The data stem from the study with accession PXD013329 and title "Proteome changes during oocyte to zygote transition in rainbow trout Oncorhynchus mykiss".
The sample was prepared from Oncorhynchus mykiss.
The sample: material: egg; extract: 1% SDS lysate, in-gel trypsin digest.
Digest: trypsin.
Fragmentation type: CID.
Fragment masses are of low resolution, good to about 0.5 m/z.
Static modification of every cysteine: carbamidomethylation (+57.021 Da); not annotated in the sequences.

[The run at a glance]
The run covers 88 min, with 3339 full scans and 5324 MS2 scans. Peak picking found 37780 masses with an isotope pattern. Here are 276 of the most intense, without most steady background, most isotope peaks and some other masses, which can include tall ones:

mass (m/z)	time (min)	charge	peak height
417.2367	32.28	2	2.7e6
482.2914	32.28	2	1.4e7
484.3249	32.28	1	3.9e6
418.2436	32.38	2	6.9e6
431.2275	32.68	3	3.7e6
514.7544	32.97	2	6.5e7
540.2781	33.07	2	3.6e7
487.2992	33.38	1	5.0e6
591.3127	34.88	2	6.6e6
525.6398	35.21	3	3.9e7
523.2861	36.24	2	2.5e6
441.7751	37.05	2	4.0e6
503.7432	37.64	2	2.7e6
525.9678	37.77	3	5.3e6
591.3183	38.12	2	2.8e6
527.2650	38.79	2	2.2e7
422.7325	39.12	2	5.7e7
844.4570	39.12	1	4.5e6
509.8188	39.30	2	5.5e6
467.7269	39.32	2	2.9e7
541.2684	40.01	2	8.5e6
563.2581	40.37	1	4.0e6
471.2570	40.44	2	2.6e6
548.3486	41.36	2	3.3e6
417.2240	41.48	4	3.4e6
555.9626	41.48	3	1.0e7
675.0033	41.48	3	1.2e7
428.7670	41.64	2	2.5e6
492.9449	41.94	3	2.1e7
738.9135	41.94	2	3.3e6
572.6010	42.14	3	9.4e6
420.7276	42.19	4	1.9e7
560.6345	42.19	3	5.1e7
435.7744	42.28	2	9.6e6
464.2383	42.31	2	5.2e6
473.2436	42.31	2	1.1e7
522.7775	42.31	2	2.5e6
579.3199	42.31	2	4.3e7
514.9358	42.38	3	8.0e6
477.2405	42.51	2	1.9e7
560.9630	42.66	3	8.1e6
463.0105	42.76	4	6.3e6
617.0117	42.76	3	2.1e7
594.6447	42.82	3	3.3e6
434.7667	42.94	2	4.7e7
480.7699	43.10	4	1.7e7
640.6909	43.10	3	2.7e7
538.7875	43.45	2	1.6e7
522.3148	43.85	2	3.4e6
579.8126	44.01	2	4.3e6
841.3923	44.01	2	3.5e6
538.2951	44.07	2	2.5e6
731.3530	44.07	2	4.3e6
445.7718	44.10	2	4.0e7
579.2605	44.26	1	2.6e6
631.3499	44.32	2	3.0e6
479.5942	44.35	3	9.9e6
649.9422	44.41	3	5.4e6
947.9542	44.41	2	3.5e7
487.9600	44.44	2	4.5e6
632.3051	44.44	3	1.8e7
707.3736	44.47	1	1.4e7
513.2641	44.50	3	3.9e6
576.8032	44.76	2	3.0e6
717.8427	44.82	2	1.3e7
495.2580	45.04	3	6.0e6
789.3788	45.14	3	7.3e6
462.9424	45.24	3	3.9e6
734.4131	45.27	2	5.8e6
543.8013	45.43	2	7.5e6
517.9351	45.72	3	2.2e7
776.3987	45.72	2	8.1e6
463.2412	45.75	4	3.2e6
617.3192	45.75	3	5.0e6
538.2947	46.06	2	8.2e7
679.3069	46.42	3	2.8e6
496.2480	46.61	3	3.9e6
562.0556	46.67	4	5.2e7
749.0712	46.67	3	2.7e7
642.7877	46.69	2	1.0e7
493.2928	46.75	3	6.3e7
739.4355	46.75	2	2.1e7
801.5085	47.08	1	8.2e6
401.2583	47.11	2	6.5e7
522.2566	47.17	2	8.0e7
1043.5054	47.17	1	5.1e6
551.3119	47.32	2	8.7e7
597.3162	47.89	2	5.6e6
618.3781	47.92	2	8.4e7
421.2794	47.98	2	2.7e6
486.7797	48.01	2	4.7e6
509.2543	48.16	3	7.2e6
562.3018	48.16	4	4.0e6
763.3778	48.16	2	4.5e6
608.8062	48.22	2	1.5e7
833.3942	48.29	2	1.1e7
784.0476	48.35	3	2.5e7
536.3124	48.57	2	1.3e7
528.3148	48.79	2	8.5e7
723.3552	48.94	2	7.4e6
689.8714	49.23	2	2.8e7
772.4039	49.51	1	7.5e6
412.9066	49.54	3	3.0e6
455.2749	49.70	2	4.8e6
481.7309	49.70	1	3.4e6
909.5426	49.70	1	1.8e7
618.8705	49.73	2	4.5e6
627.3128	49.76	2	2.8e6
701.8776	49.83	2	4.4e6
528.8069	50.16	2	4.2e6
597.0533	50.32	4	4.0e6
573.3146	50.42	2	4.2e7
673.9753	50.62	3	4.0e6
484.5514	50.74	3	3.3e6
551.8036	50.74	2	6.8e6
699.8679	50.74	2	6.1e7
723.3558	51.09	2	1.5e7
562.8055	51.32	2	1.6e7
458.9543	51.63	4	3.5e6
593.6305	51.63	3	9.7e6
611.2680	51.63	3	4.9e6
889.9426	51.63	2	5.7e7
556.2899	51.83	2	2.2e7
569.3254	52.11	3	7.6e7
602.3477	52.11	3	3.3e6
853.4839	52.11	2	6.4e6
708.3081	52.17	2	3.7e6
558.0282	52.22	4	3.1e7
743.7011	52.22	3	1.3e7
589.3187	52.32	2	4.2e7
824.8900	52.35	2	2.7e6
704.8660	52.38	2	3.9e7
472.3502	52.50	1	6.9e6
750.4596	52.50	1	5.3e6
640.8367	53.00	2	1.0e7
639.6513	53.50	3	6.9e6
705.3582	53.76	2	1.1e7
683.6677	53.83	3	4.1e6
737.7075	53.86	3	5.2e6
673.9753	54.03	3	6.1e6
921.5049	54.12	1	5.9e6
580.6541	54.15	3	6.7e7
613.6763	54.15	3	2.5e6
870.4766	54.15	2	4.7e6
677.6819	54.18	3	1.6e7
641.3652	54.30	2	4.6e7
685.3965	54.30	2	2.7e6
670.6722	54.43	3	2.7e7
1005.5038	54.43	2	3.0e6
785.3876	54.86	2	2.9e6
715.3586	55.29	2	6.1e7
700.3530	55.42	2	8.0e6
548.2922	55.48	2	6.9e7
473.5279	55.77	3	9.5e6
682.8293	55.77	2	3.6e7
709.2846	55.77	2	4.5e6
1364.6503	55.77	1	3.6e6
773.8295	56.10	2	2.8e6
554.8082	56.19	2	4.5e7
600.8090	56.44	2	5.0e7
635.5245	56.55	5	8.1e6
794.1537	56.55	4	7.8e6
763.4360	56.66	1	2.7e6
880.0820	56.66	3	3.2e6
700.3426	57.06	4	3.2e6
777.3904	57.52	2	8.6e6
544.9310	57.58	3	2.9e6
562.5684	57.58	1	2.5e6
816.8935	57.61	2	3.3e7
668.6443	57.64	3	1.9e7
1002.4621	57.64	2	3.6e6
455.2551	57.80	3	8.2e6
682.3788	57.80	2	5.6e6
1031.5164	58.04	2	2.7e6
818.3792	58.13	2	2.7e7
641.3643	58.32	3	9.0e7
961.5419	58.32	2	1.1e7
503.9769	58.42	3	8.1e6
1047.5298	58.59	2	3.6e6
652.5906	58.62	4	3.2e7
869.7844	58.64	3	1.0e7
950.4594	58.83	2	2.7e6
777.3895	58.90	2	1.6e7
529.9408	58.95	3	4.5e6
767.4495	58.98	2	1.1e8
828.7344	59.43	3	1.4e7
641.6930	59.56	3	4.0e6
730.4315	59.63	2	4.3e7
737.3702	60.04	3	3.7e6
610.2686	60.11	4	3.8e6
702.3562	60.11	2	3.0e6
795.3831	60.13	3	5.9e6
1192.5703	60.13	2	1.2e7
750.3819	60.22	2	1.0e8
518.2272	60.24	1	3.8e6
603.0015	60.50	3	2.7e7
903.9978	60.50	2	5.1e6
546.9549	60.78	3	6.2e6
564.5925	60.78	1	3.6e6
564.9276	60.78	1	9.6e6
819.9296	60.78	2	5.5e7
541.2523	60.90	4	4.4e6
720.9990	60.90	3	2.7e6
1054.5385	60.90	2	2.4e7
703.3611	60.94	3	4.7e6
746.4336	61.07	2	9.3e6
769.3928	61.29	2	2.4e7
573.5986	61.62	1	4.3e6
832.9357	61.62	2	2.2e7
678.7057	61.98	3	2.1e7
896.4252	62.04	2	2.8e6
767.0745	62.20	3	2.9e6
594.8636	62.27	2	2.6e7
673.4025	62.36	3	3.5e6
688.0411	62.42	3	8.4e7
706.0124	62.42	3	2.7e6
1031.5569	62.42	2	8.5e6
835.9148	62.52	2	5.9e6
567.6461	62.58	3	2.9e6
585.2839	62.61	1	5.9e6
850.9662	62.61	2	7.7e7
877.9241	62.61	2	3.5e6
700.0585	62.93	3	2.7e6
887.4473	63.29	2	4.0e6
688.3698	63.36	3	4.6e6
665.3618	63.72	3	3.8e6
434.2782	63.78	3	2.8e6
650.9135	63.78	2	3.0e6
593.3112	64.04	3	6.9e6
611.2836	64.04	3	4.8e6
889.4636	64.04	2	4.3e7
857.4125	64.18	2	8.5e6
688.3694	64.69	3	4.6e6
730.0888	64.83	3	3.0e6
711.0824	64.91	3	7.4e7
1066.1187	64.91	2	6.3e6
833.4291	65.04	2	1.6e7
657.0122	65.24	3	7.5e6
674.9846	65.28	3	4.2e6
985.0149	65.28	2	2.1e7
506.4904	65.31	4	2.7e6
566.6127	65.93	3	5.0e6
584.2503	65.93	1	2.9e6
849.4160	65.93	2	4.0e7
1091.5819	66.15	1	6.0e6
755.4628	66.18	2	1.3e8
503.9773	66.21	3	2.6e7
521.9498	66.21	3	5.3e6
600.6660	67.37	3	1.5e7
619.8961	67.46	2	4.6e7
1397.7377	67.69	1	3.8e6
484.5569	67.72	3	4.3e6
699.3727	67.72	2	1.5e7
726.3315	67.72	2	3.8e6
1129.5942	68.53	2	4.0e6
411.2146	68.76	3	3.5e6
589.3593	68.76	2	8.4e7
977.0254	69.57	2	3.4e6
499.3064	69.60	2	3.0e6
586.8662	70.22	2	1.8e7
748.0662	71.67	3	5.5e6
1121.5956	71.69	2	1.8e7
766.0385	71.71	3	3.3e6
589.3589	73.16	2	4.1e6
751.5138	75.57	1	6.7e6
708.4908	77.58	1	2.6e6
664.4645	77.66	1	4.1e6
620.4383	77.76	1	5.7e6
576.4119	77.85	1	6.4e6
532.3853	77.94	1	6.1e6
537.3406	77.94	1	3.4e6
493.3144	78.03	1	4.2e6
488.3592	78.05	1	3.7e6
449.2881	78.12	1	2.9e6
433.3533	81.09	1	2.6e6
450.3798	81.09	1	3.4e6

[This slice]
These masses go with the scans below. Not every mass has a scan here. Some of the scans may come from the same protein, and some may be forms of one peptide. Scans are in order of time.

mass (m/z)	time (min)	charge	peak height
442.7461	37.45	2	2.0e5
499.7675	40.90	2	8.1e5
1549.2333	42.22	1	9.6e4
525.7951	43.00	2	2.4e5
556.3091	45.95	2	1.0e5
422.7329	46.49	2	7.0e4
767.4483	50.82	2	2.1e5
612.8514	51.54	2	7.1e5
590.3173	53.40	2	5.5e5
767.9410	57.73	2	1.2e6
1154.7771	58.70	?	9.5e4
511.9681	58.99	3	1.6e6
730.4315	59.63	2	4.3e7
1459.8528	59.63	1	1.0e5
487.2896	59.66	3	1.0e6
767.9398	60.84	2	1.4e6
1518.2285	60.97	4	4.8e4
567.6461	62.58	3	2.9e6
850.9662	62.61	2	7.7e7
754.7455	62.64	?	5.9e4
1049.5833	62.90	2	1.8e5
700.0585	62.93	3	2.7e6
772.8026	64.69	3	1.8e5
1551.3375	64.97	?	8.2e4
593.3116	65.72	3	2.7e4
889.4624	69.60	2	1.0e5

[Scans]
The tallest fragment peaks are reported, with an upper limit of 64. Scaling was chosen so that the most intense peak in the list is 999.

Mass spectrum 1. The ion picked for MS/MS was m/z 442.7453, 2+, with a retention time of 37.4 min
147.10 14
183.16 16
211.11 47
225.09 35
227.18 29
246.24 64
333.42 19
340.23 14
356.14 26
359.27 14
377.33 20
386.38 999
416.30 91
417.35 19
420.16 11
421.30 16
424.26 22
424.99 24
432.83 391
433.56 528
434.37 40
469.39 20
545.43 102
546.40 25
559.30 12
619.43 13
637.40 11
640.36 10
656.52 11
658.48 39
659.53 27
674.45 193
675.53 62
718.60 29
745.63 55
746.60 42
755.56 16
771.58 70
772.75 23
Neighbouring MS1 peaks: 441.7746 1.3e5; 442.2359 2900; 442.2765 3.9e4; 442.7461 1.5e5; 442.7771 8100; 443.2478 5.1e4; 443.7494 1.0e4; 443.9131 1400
What each peak is: [(211.11, "b2"), (246.24, "y2"), (386.38, "y7 2+"), (416.30, "y4"), (417.35, "y4 isotope"), (433.56, "precursor-H2O 2+"), (469.39, "b4"), (545.43, "y5"), (546.40, "y5 isotope"), (674.45, "y6"), (675.53, "y6 isotope"), (771.58, "y7"), (772.75, "y7 isotope")]
Sequence: LPEEGLAR 99%
From: Vitellogenin (vtg1, Q92093)

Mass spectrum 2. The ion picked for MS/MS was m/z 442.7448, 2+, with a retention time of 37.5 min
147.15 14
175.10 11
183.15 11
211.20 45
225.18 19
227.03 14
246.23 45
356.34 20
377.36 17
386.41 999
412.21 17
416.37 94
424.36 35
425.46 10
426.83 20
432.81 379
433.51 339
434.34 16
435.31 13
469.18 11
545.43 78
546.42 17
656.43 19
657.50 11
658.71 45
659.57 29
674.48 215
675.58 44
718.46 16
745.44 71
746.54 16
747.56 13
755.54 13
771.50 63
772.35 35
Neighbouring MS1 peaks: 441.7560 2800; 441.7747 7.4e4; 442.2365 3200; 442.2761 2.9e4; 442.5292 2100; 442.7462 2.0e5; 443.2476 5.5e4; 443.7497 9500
Same precursor as scan 1 and at about the same time. Shared peaks include scan 1's b2, y2, y4, y5, y6, y7 and y7 2+.
What each peak is: [(211.20, "b2"), (246.23, "y2"), (386.41, "y7 2+"), (416.37, "y4"), (433.51, "precursor-H2O 2+"), (545.43, "y5"), (546.42, "y5 isotope"), (674.48, "y6"), (675.58, "y6 isotope"), (771.50, "y7"), (772.35, "y7 isotope")]
Sequence: LPEEGLAR 99%
From: Vitellogenin (vtg1, Q92093)

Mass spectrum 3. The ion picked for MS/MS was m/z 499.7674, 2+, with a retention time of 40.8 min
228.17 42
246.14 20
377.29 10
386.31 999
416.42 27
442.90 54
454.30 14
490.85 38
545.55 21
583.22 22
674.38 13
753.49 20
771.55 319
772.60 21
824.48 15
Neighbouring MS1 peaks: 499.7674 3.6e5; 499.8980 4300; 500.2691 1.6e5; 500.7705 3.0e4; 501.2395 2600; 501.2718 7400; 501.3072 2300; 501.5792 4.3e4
Relative to scan 1, this peptide measures about 114.04 Da heavier. The peaks in common include that scan's y2, y4, y5, y7 and y7 2+. Shifted by that mass: that scan's b4 to 583.22 (b6 here).
What each peak is: [(246.14, "y2"), (386.31, "y7 2+"), (416.42, "y4"), (442.90, "y8 2+"), (454.30, "b5"), (490.85, "precursor-H2O 2+"), (545.55, "y5"), (583.22, "b6"), (771.55, "y7"), (772.60, "y7 isotope"), (824.48, "b9")]
Sequence: GGLPEEGLAR 99%
From: Vitellogenin (vtg1, Q92093)

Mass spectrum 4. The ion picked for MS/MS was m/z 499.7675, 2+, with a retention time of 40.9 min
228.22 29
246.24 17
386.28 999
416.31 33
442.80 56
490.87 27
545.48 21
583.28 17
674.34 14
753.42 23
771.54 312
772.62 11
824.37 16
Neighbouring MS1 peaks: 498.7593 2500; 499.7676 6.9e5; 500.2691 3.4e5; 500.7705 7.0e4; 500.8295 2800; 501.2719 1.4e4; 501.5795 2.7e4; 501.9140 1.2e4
Same precursor as scan 3 and at about the same time. The peaks in common include that scan's b6, b9, y2, y4, y5, y7, y7 2+ and y8 2+.
What each peak is: [(246.24, "y2"), (386.28, "y7 2+"), (416.31, "y4"), (442.80, "y8 2+"), (490.87, "precursor-H2O 2+"), (545.48, "y5"), (583.28, "b6"), (674.34, "y6"), (771.54, "y7"), (772.62, "y7 isotope"), (824.37, "b9")]
Sequence: GGLPEEGLAR 99%
From: Vitellogenin (vtg1, Q92093)

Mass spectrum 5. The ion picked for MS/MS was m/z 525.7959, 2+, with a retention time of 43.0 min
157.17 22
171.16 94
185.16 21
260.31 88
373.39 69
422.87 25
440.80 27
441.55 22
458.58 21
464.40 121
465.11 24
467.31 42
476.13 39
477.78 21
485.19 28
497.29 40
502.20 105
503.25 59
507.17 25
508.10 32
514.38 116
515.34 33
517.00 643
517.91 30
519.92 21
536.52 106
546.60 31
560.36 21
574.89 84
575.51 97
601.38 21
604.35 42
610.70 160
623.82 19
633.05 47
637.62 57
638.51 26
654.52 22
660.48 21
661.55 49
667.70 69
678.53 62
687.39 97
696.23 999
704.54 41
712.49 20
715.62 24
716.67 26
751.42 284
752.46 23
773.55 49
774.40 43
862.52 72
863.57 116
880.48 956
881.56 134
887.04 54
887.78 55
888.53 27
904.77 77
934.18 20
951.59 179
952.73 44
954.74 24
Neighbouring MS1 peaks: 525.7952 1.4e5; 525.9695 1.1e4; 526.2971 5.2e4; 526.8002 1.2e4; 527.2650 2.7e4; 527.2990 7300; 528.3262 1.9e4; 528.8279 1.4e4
What each peak is: [(171.16, "b2"), (260.31, "y2"), (373.39, "y3"), (497.29, "b5-H2O"), (517.00, "precursor-H2O 2+"), (536.52, "y4"), (637.62, "y5"), (638.51, "y5 isotope"), (660.48, "b6-H2O"), (678.53, "b6"), (751.42, "y6"), (752.46, "y6 isotope"), (773.55, "b7-H2O"), (862.52, "y7-H2O"), (863.57, "y7-NH3"), (880.48, "y7"), (881.56, "y7 isotope"), (904.77, "b8"), (951.59, "y8"), (952.73, "y8 isotope")]
Sequence: VAENTYLLK 99%
From: Vitellogenin (vtg1, Q92093)

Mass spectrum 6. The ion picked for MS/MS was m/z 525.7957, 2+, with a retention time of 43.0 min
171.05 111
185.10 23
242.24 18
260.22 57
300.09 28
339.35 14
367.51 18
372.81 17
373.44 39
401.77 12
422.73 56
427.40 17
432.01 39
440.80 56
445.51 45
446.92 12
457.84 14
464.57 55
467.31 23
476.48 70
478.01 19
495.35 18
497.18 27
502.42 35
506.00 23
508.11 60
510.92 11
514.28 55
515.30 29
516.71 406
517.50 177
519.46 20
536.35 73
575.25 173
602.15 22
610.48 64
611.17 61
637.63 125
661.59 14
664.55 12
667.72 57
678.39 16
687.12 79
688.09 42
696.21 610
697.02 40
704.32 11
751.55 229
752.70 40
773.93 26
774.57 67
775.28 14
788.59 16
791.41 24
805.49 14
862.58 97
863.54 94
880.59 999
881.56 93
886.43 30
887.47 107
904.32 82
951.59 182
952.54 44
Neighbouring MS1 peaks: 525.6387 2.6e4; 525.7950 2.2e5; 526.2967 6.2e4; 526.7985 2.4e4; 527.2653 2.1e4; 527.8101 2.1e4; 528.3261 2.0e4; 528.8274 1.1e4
Same precursor as scan 5 and at about the same time. Recurring here: scan 5's b8, y2, y3, y4, y5, y6, y7 and y8.
What each peak is: [(171.05, "b2"), (260.22, "y2"), (300.09, "b3"), (373.44, "y3"), (440.80, "y7 2+"), (476.48, "y8 2+"), (497.18, "b5-H2O"), (516.71, "precursor-H2O 2+"), (536.35, "y4"), (637.63, "y5"), (751.55, "y6"), (752.70, "y6 isotope"), (791.41, "b7"), (862.58, "y7-H2O"), (880.59, "y7"), (881.56, "y7 isotope"), (886.43, "b8-H2O"), (887.47, "b8-NH3"), (904.32, "b8"), (951.59, "y8"), (952.54, "y8 isotope")]
Sequence: VAENTYLLK 99%
From: Vitellogenin (vtg1, Q92093)

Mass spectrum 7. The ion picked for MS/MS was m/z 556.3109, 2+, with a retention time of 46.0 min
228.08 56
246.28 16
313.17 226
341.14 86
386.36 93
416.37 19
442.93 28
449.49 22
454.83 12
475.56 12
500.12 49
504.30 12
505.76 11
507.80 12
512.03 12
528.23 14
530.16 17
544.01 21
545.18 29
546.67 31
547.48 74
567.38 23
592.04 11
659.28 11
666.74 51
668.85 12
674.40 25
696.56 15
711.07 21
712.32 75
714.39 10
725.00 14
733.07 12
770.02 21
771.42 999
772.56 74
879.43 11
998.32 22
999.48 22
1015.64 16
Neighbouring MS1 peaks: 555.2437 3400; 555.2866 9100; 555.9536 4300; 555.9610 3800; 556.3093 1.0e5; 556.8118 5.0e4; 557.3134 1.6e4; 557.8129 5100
Relative to scan 4, this peptide measures about 113.09 Da heavier. Shared peaks include that scan's y5, y6, y7, y7 2+ and y8 2+.
What each peak is: [(313.17, "a4"), (341.14, "b4"), (386.36, "y7 2+"), (442.93, "y8 2+"), (500.12, "y10 2+"), (545.18, "y5"), (547.48, "precursor-H2O 2+"), (567.38, "b6"), (674.40, "y6"), (771.42, "y7"), (772.56, "y7 isotope")]
Sequence: LGGLPEEGLAR 99%
From: Vitellogenin (vtg1, Q92093)

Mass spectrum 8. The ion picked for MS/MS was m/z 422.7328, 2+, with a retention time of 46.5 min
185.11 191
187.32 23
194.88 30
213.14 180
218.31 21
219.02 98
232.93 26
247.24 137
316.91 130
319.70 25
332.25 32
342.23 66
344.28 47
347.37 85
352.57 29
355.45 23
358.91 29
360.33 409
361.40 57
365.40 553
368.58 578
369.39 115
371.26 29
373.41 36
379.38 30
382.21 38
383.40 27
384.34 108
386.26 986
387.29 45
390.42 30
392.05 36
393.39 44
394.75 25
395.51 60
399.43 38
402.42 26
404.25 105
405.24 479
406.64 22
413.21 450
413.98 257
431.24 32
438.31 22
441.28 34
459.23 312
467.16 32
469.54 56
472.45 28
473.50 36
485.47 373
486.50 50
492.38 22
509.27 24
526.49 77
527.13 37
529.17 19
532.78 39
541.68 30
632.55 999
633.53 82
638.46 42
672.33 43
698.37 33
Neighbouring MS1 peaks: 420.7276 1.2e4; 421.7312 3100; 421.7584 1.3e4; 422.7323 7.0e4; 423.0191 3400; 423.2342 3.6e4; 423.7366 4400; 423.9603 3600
What each peak is: [(185.11, "a2"), (213.14, "b2"), (218.31, "y2"), (316.91, "y6 2+"), (332.25, "a3"), (342.23, "b3-H2O"), (360.33, "b3"), (361.40, "b3 isotope"), (365.40, "y7 2+"), (386.26, "y4"), (387.29, "y4 isotope"), (441.28, "b4-H2O"), (459.23, "b4"), (485.47, "y5"), (486.50, "y5 isotope"), (632.55, "y6"), (633.53, "y6 isotope"), (698.37, "b7")]
Sequence: DPFVPAAK 99%
From: Vitellogenin (vtg1, Q92093)

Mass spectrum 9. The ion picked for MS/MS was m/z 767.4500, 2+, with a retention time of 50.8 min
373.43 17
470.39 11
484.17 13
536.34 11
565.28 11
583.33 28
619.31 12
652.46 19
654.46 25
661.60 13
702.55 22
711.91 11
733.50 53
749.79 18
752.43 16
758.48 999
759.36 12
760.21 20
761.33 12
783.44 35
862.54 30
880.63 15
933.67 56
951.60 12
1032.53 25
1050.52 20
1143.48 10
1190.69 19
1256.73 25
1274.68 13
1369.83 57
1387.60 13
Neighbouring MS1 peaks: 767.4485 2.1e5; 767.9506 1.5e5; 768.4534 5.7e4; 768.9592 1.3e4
What each peak is: [(536.34, "y4"), (583.33, "b6"), (654.46, "b7"), (733.50, "y6-H2O"), (758.48, "precursor-H2O 2+"), (783.44, "b8"), (862.54, "y7-H2O"), (933.67, "y8-H2O"), (1032.53, "y9-H2O"), (1050.52, "y9"), (1256.73, "b12-H2O"), (1274.68, "b12"), (1369.83, "b13-H2O")]
Sequence: VLISAVAENTYLLK 50%; VIISAVAENTYLLK 50%
From: Vitellogenin (vtg1, Q92093)

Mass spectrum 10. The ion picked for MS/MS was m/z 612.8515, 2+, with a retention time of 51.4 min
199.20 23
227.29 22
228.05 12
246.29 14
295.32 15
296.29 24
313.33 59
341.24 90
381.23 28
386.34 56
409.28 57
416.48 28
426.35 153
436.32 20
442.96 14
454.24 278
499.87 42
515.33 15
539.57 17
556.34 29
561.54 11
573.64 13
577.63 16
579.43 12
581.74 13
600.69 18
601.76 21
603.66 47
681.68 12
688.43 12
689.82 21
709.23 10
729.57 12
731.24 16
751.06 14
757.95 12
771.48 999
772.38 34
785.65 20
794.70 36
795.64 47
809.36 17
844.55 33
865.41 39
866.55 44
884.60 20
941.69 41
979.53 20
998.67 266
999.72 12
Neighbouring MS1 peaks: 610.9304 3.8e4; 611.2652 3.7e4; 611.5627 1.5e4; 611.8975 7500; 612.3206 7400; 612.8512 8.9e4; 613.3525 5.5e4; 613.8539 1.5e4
Relative to scan 7, the neutral mass is about 113.08 Da heavier. Shared peaks include scan 7's y7, y7 2+ and y10 2+. Moved by the same mass: scan 7's b4 to 454.24 (b5 here).
What each peak is: [(199.20, "a2"), (227.29, "b2"), (313.33, "a4"), (341.24, "b4"), (386.34, "y7 2+"), (416.48, "y4"), (426.35, "a5"), (454.24, "b5"), (499.87, "y10 2+"), (556.34, "y11 2+"), (771.48, "y7"), (772.38, "y7 isotope"), (884.60, "y8"), (941.69, "y9"), (998.67, "y10"), (999.72, "y10 isotope")]
Sequence: LLGGLPEEGLAR 99%
From: Vitellogenin (vtg1, Q92093)

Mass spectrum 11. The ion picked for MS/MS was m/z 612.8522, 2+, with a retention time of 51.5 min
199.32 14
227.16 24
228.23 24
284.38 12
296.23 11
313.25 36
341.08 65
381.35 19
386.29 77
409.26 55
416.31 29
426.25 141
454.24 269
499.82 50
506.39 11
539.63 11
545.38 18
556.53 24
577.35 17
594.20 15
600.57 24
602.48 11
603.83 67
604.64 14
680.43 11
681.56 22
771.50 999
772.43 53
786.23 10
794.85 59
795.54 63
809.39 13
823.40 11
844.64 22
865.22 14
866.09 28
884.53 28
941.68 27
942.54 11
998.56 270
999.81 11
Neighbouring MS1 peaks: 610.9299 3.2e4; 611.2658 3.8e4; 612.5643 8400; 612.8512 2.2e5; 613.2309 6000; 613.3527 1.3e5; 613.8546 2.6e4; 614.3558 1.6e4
The same precursor as scan 10 and at about the same time. Shared peaks include scan 10's y4, y7, y7 2+, y8, y9, y10, y10 2+ and y11 2+.
What each peak is: [(227.16, "b2"), (313.25, "a4"), (386.29, "y7 2+"), (416.31, "y4"), (426.25, "a5"), (454.24, "b5"), (499.82, "y10 2+"), (556.53, "y11 2+"), (603.83, "precursor-H2O 2+"), (771.50, "y7"), (772.43, "y7 isotope"), (884.53, "y8"), (941.68, "y9"), (942.54, "y9 isotope"), (998.56, "y10")]
Sequence: LLGGLPEEGLAR 99%
From: Vitellogenin (vtg1, Q92093)

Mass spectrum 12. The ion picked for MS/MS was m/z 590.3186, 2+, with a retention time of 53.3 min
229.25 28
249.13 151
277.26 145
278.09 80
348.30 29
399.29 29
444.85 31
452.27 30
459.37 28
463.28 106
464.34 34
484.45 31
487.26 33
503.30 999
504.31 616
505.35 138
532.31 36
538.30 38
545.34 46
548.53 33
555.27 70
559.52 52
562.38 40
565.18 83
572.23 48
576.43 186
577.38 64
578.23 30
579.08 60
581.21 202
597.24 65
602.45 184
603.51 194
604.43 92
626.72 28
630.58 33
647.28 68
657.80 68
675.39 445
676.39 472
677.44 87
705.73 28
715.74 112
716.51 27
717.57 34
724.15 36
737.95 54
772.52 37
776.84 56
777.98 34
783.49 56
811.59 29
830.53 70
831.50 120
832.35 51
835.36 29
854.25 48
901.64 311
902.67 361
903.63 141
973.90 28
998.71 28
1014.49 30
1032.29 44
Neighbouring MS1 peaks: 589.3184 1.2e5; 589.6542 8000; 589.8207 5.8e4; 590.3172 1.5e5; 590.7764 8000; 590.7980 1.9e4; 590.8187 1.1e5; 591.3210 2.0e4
What each peak is: [(484.45, "b5"), (565.18, "b6-H2O"), (581.21, "precursor-H2O 2+"), (597.24, "y5"), (783.49, "b8"), (854.25, "y8"), (998.71, "b10")]
Sequence: VLISAVAENTY 20%; VIISAVAENTY 20%; something else 60%
From: Vitellogenin (vtg1, Q92093), if the peptide is right

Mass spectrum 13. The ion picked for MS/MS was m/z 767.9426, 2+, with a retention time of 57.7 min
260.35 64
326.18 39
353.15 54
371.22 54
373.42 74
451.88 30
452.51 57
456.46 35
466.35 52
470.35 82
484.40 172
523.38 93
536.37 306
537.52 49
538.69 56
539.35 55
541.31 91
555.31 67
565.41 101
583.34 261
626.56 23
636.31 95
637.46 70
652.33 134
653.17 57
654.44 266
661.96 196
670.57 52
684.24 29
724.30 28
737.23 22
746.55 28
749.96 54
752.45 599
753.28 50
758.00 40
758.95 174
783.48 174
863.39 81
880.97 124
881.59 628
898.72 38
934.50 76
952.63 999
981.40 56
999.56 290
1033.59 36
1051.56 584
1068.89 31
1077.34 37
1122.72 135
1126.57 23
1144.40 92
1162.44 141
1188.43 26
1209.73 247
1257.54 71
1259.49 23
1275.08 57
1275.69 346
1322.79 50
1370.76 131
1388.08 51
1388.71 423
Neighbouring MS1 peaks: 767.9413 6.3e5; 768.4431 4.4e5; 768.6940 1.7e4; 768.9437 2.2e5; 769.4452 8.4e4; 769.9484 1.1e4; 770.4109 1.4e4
What each peak is: [(260.35, "y2"), (326.18, "b3"), (373.42, "y3"), (456.46, "a5"), (466.35, "b5-H2O"), (484.40, "b5"), (536.37, "y4"), (537.52, "y4 isotope"), (555.31, "a6"), (565.41, "b6-H2O"), (583.34, "b6"), (636.31, "b7-H2O"), (654.44, "b7"), (661.96, "y12 2+"), (752.45, "y6"), (753.28, "y6 isotope"), (758.95, "precursor-H2O 2+"), (783.48, "b8"), (863.39, "y7-H2O"), (881.59, "y7"), (934.50, "y8-H2O"), (952.63, "y8"), (999.56, "b10"), (1033.59, "y9-H2O"), (1051.56, "y9"), (1122.72, "y10"), (1162.44, "b11"), (1209.73, "y11"), (1275.69, "b12"), (1322.79, "y12"), (1370.76, "b13-H2O"), (1388.71, "b13")]
Sequence: VLISAVAEN[+0.9840]TYLLK 50%; VIISAVAEN[+0.9840]TYLLK 50%
From: Vitellogenin (vtg1, Q92093)

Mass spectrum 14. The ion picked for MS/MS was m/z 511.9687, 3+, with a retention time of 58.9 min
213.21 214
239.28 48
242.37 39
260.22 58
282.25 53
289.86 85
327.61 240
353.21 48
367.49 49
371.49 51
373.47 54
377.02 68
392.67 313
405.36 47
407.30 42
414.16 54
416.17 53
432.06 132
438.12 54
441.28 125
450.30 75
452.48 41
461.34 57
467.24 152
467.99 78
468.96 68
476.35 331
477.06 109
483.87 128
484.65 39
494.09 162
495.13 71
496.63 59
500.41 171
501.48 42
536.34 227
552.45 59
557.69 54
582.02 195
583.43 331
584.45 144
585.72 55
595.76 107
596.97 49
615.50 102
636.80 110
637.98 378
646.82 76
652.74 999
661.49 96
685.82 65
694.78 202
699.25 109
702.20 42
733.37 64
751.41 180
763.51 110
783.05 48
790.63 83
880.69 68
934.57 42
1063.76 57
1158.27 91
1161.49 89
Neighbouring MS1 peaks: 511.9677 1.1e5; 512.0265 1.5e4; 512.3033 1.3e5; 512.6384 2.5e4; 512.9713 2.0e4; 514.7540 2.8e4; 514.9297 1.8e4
What each peak is: [(213.21, "b2"), (260.22, "y2"), (327.61, "b7 2+"), (392.67, "b8 2+"), (467.24, "y8-H2O 2+ or b5-NH3"), (476.35, "y8 2+"), (536.34, "y4"), (583.43, "b6"), (584.45, "b6 isotope"), (637.98, "b12 2+"), (661.49, "y12 2+"), (694.78, "b13 2+"), (733.37, "y6-H2O"), (751.41, "y6"), (1161.49, "b11")]
Sequence: VLISAVAENTYLLK 50%; VIISAVAENTYLLK 50%
From: Vitellogenin (vtg1, Q92093)

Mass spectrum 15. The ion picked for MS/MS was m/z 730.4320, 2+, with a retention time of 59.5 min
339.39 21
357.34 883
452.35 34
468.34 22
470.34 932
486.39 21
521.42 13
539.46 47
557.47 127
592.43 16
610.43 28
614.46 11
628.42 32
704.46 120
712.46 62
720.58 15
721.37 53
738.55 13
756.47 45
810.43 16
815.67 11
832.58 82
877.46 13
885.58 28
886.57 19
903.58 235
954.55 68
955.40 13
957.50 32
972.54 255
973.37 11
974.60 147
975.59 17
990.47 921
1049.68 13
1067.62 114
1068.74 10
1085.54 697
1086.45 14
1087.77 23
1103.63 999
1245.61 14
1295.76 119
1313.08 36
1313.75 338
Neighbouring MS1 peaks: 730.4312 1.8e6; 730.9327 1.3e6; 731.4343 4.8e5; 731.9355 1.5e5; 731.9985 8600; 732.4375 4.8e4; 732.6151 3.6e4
What each peak is: [(339.39, "y3-H2O"), (357.34, "y3"), (468.34, "b5-H2O"), (470.34, "y4"), (486.39, "b5"), (557.47, "y5 or b6"), (610.43, "b7-H2O"), (628.42, "b7"), (704.46, "y6"), (721.37, "precursor-H2O 2+"), (756.47, "b8"), (832.58, "y7"), (903.58, "y8 or b9"), (957.50, "y9-NH3"), (972.54, "b10-H2O"), (973.37, "b10-H2O isotope"), (974.60, "y9"), (975.59, "y9 isotope"), (990.47, "b10"), (1087.77, "y10"), (1103.63, "b11"), (1295.76, "b13-H2O"), (1313.75, "b13")]
Sequence: LTSALAAQFSIPIK 99%
From: Vitellogenin (vtg1, Q92093)

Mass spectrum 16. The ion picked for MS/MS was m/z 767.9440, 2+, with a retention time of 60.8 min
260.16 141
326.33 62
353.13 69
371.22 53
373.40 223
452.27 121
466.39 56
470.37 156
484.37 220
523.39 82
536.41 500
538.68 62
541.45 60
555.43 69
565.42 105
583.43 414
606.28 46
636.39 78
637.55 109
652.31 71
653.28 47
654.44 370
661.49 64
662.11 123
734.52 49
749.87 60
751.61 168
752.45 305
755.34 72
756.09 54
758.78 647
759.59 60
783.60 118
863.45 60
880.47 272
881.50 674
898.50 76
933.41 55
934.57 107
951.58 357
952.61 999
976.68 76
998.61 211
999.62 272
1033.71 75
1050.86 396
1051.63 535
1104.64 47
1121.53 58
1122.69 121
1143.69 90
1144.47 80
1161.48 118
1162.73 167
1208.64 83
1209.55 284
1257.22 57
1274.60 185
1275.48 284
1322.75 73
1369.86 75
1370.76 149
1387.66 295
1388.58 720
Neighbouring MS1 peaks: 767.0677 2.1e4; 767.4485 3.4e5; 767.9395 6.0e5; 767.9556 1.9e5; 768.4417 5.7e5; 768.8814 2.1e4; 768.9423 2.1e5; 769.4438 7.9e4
What each peak is: [(260.16, "y2"), (326.33, "b3"), (373.40, "y3"), (466.39, "b5-H2O"), (484.37, "b5"), (536.41, "y4"), (555.43, "a6"), (565.42, "b6-H2O"), (583.43, "b6"), (636.39, "b7-H2O"), (637.55, "y5"), (654.44, "b7"), (662.11, "y12 2+"), (734.52, "y6-H2O"), (752.45, "y6"), (758.78, "precursor-H2O 2+"), (783.60, "b8"), (863.45, "y7-H2O"), (880.47, "b9-H2O"), (881.50, "y7"), (898.50, "b9"), (934.57, "y8-H2O"), (952.61, "y8"), (999.62, "b10"), (1033.71, "y9-H2O"), (1051.63, "y9"), (1104.64, "y10-H2O"), (1122.69, "y10"), (1162.73, "b11"), (1209.55, "y11"), (1322.75, "y12"), (1370.76, "b13-H2O")]
Sequence: VLISAVAEN[+0.9840]TYLLK 50%; VIISAVAEN[+0.9840]TYLLK 50%
From: Vitellogenin (vtg1, Q92093)

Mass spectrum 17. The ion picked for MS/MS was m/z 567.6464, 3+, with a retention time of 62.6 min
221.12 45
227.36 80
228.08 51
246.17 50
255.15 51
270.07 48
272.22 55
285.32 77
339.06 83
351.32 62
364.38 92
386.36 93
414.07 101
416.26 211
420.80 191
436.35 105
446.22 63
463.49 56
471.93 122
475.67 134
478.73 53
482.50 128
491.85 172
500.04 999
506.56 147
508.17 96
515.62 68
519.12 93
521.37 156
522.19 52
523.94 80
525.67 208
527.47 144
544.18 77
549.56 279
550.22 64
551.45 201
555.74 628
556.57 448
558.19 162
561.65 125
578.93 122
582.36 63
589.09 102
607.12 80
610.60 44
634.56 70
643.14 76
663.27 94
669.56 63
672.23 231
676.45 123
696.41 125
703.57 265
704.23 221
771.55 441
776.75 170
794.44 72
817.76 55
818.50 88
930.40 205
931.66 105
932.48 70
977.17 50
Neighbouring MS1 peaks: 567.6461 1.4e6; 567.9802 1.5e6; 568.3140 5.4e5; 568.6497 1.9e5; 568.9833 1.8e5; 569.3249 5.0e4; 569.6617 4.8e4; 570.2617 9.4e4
Against scan 11, this peptide measures about 476.23 Da heavier. Shared peaks include scan 11's y4, y7, y7 2+ and y10 2+. Moved by the same mass: that scan's b2 to 703.57 (b6 here), b5 to 930.40 (b9 here).
What each peak is: [(246.17, "y2"), (364.38, "b3"), (386.36, "y7 2+"), (416.26, "y4"), (500.04, "y10 2+"), (578.93, "b11 2+"), (634.56, "b12-H2O 2+"), (669.56, "y13 2+"), (672.23, "b13 2+"), (703.57, "b6"), (771.55, "y7"), (930.40, "b9")]
Sequence: YEALLLGGLPEEGLAR 80%; something else 20%
From: Vitellogenin (vtg1, Q92093), if the peptide is right

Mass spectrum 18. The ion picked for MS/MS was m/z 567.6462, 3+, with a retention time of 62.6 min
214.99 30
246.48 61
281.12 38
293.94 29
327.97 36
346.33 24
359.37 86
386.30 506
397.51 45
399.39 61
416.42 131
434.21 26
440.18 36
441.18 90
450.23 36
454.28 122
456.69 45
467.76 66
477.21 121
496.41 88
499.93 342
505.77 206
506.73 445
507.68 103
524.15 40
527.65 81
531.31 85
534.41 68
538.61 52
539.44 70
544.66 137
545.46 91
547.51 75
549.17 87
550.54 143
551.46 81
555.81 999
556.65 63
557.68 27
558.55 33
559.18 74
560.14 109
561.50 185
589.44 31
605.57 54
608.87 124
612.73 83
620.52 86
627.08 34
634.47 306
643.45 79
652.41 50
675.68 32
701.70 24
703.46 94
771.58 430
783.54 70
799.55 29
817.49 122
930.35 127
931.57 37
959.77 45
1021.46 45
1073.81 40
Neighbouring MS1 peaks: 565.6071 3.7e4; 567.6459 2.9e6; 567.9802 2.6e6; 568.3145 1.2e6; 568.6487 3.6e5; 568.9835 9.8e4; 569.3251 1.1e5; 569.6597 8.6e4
Against scan 11, the neutral mass is about 476.23 Da heavier. Recurring here: scan 11's y4, y7, y7 2+ and y10 2+. Shifted by that mass: that scan's b2 to 703.46 (b6 here).
What each peak is: [(359.37, "y3"), (386.30, "y7 2+"), (399.39, "y4-NH3"), (416.42, "y4"), (477.21, "b4"), (499.93, "y10 2+"), (634.47, "b12-H2O 2+"), (643.45, "b12 2+"), (703.46, "b6"), (771.58, "y7"), (799.55, "b8-H2O"), (817.49, "b8")]
Sequence: YEALLLGGLPEEGLAR 99%
From: Vitellogenin (vtg1, Q92093)

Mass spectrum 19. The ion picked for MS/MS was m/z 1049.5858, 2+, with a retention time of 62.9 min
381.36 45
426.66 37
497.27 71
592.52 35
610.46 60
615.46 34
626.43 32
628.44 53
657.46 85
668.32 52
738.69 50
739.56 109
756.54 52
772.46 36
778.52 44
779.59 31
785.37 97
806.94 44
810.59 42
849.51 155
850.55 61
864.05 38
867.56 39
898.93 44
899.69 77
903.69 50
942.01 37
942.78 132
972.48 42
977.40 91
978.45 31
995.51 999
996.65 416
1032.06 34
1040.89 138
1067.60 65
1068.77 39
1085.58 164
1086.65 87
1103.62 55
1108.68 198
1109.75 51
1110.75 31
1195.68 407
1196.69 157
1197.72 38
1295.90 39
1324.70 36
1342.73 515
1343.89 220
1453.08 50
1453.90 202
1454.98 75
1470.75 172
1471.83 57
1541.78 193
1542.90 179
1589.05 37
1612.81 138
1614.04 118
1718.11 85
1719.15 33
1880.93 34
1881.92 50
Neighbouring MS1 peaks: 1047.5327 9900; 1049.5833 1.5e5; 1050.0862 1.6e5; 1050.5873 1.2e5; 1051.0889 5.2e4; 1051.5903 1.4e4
Relative to scan 15, the neutral mass is about 638.31 Da heavier. Recurring here: that scan's b7, b8 and b11. Shifted by that mass: that scan's y3 to 995.51 (y8 here), y4 to 1108.68 (y9 here), y6 to 1342.73 (y11 here), y7 to 1470.75 (y12 here), y9 to 1612.81 (y14 here).
What each peak is: [(381.36, "y3"), (610.46, "b7-H2O"), (628.44, "b7"), (657.46, "y5"), (756.54, "b8"), (785.37, "y6"), (806.94, "y14 2+"), (898.93, "y16 2+"), (942.78, "y17 2+"), (972.48, "b10-H2O"), (995.51, "y8"), (996.65, "y8 isotope"), (1085.58, "b11-H2O"), (1086.65, "b11-H2O isotope"), (1103.62, "b11"), (1108.68, "y9"), (1109.75, "y9 isotope"), (1195.68, "y10"), (1196.69, "y10 isotope"), (1324.70, "y11-H2O"), (1342.73, "y11"), (1343.89, "y11 isotope"), (1470.75, "y12"), (1471.83, "y12 isotope"), (1541.78, "y13"), (1542.90, "y13 isotope"), (1612.81, "y14"), (1718.11, "b16"), (1719.15, "b16 isotope"), (1880.93, "b17")]
Sequence: LTSALAAQFSIPIKFEYAK 99%
From: Vitellogenin (vtg1, Q92093)

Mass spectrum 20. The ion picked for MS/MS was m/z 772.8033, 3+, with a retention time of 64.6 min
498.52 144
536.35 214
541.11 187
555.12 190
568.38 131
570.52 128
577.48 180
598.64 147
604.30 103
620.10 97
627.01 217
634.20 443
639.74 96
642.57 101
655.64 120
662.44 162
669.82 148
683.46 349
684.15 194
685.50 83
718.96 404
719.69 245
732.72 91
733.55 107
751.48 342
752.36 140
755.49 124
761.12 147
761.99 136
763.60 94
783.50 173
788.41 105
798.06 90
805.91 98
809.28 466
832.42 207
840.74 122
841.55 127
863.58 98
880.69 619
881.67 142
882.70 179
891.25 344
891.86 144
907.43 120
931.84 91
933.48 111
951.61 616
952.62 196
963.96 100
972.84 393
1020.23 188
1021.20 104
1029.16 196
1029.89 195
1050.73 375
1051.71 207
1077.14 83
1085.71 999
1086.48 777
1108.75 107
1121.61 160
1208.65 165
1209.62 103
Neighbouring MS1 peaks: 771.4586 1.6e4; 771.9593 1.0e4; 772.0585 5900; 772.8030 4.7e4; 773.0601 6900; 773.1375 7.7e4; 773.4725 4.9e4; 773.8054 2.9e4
What each peak is: [(498.52, "b10 2+"), (536.35, "y4"), (555.12, "b11 2+ or y15 3+"), (568.38, "b6"), (598.64, "b12 2+"), (634.20, "b13 2+"), (655.64, "b7"), (683.46, "b14 2+"), (718.96, "b15 2+"), (733.55, "y6-H2O"), (751.48, "y6"), (752.36, "y6 isotope"), (783.50, "b8 or b16 2+"), (840.74, "b17 2+"), (863.58, "y7-NH3"), (880.69, "y7"), (881.67, "y7 isotope"), (882.70, "b9"), (891.25, "b18 2+"), (931.84, "y17 2+"), (951.61, "y8"), (952.62, "y8 isotope"), (972.84, "b19 2+"), (1029.16, "b20 2+"), (1050.73, "y9"), (1051.71, "y9 isotope"), (1085.71, "b21 2+"), (1108.75, "b11"), (1121.61, "y10"), (1208.65, "y11"), (1209.62, "y11 isotope")]
Sequence: AGVKVISKVLISAVAENTYLLK 50%; AGVKVISKVIISAVAENTYLLK 50%
From: Vitellogenin (vtg1, Q92093)

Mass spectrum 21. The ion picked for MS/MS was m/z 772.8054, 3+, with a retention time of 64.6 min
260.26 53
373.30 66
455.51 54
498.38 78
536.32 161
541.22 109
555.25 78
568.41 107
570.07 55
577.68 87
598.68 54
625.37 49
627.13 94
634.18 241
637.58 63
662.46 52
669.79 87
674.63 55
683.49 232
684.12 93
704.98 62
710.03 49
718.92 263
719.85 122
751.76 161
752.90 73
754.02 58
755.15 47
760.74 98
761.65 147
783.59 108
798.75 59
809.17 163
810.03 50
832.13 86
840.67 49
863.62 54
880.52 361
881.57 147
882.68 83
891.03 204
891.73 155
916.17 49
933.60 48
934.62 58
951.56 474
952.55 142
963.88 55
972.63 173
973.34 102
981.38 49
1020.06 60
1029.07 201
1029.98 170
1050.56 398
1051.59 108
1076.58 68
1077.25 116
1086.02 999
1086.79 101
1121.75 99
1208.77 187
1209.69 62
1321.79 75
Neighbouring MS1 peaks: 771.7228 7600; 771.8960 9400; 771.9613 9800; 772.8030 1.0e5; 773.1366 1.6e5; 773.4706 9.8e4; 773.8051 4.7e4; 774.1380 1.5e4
What each peak is: [(260.26, "y2"), (373.30, "y3"), (455.51, "b5"), (498.38, "b10 2+"), (536.32, "y4"), (568.41, "b6"), (598.68, "b12 2+"), (634.18, "b13 2+"), (674.63, "b14-H2O 2+"), (683.49, "b14 2+"), (718.92, "b15 2+"), (783.59, "b8 or b16 2+"), (840.67, "b17 2+"), (880.52, "y7"), (881.57, "y7 isotope"), (891.03, "b18 2+"), (933.60, "y8-H2O"), (934.62, "y8-NH3"), (951.56, "y8"), (952.55, "y8 isotope"), (981.38, "y18 2+"), (1029.07, "b20 2+"), (1050.56, "y9"), (1051.59, "y9 isotope"), (1086.02, "b21 2+"), (1121.75, "y10"), (1208.77, "y11"), (1209.69, "y11 isotope"), (1321.79, "y12")]
Sequence: AGVKVISKVLISAVAENTYLLK 50%; AGVKVISKVIISAVAENTYLLK 50%
From: Vitellogenin (vtg1, Q92093)

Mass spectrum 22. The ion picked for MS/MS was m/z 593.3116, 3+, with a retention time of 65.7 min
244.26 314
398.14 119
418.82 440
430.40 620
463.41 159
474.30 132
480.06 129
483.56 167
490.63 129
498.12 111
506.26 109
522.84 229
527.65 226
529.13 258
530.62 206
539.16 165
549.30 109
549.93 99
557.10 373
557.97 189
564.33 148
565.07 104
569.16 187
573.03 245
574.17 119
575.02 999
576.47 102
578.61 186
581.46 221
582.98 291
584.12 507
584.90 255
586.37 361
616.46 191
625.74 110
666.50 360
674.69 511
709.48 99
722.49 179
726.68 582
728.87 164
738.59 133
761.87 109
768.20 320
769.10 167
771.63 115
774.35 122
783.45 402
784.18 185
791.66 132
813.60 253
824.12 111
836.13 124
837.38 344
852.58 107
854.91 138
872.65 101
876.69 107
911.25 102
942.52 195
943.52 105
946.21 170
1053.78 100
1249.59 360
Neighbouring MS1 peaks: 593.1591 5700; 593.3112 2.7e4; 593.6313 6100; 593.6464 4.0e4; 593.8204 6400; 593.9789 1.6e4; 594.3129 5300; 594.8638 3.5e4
What each peak is: [(244.26, "y2"), (418.82, "y7 2+"), (430.40, "y3"), (483.56, "y8 2+"), (557.10, "y9 2+"), (586.37, "y5"), (616.46, "b11-H2O 2+"), (625.74, "b11 2+"), (666.50, "b6"), (674.69, "b12 2+"), (726.68, "y12 2+"), (768.20, "b13 2+"), (783.45, "y13 2+"), (813.60, "b7"), (942.52, "b8"), (943.52, "b8 isotope"), (1249.59, "b11")]
Sequence: LVNPEIFEYSGVWPK 99%
From: Vitellogenin (vtg1, Q92093)

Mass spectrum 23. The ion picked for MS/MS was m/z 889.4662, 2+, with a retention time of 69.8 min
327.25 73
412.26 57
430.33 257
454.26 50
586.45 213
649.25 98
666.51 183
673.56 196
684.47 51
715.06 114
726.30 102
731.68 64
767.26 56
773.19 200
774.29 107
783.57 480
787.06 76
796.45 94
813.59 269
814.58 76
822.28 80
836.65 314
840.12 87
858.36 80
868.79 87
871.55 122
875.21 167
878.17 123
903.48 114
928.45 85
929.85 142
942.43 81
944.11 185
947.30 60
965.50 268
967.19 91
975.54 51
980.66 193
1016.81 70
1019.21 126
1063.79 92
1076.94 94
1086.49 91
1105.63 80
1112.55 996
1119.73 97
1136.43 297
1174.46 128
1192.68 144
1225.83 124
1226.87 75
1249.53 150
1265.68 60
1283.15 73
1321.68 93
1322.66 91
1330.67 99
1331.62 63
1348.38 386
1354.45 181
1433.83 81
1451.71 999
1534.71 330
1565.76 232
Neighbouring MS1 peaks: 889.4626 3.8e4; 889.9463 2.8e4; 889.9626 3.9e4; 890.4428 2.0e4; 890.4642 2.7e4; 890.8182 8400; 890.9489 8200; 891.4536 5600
The same neutral mass as scan 22, in a different charge state, but 4 min later. The peaks in common include scan 22's b6, b7, b8, b11, y3, y5 and y13 2+.
What each peak is: [(327.25, "b3"), (412.26, "y3-H2O"), (430.33, "y3"), (586.45, "y5"), (649.25, "b6-NH3"), (666.51, "b6"), (673.56, "y6"), (783.57, "y13 2+"), (796.45, "b7-NH3"), (813.59, "b7"), (814.58, "b7 isotope"), (836.65, "y7"), (942.43, "b8"), (965.50, "y8"), (1105.63, "b9"), (1112.55, "y9"), (1192.68, "b10"), (1225.83, "y10"), (1226.87, "y10 isotope"), (1249.53, "b11"), (1330.67, "b12-H2O"), (1433.83, "y12-H2O"), (1451.71, "y12"), (1534.71, "b13"), (1565.76, "y13")]
Sequence: LVNPEIFEYSGVWPK 99%
From: Vitellogenin (vtg1, Q92093)

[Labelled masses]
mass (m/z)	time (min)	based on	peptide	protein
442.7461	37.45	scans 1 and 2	LPEEGLAR	vtg1
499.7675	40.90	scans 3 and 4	GGLPEEGLAR	vtg1
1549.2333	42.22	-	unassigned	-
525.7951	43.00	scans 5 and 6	VAENTYLLK	vtg1
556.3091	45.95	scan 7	LGGLPEEGLAR	vtg1
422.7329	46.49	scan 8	DPFVPAAK	vtg1
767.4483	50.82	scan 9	VLISAVAENTYLLK (I or L uncertain)	vtg1
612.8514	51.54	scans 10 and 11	LLGGLPEEGLAR	vtg1
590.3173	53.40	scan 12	VLISAVAENTY (only a guess)	vtg1, if the peptide is right
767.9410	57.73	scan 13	VLISAVAEN[+0.9840]TYLLK (I or L uncertain)	vtg1
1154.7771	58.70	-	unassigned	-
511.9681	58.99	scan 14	VLISAVAENTYLLK (I or L uncertain)	vtg1
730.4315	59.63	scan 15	LTSALAAQFSIPIK	vtg1
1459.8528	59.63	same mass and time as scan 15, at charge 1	LTSALAAQFSIPIK	vtg1
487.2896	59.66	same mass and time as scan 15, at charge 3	LTSALAAQFSIPIK	vtg1
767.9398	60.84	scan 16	VLISAVAEN[+0.9840]TYLLK (I or L uncertain)	vtg1
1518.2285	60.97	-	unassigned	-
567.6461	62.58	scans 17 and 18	YEALLLGGLPEEGLAR	vtg1
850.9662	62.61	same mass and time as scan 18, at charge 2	YEALLLGGLPEEGLAR	vtg1
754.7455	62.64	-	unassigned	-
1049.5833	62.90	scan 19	LTSALAAQFSIPIKFEYAK	vtg1
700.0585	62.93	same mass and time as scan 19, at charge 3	LTSALAAQFSIPIKFEYAK	vtg1
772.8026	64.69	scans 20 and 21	AGVKVISKVLISAVAENTYLLK (I or L uncertain)	vtg1
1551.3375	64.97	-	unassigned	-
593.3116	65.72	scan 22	LVNPEIFEYSGVWPK	vtg1
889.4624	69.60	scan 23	LVNPEIFEYSGVWPK	vtg1

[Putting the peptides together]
- Scans 1, 2, 3, 4, 5, 6, 7, 8, 9, 10, 11, 13, 14, 15, 16, 18, 19, 20, 21, 22 and 23: 12 peptides of Vitellogenin (vtg1, Q92093). These scans cover residues 34-113 of its 1659 residues. Scans 12 and 17 may belong here too.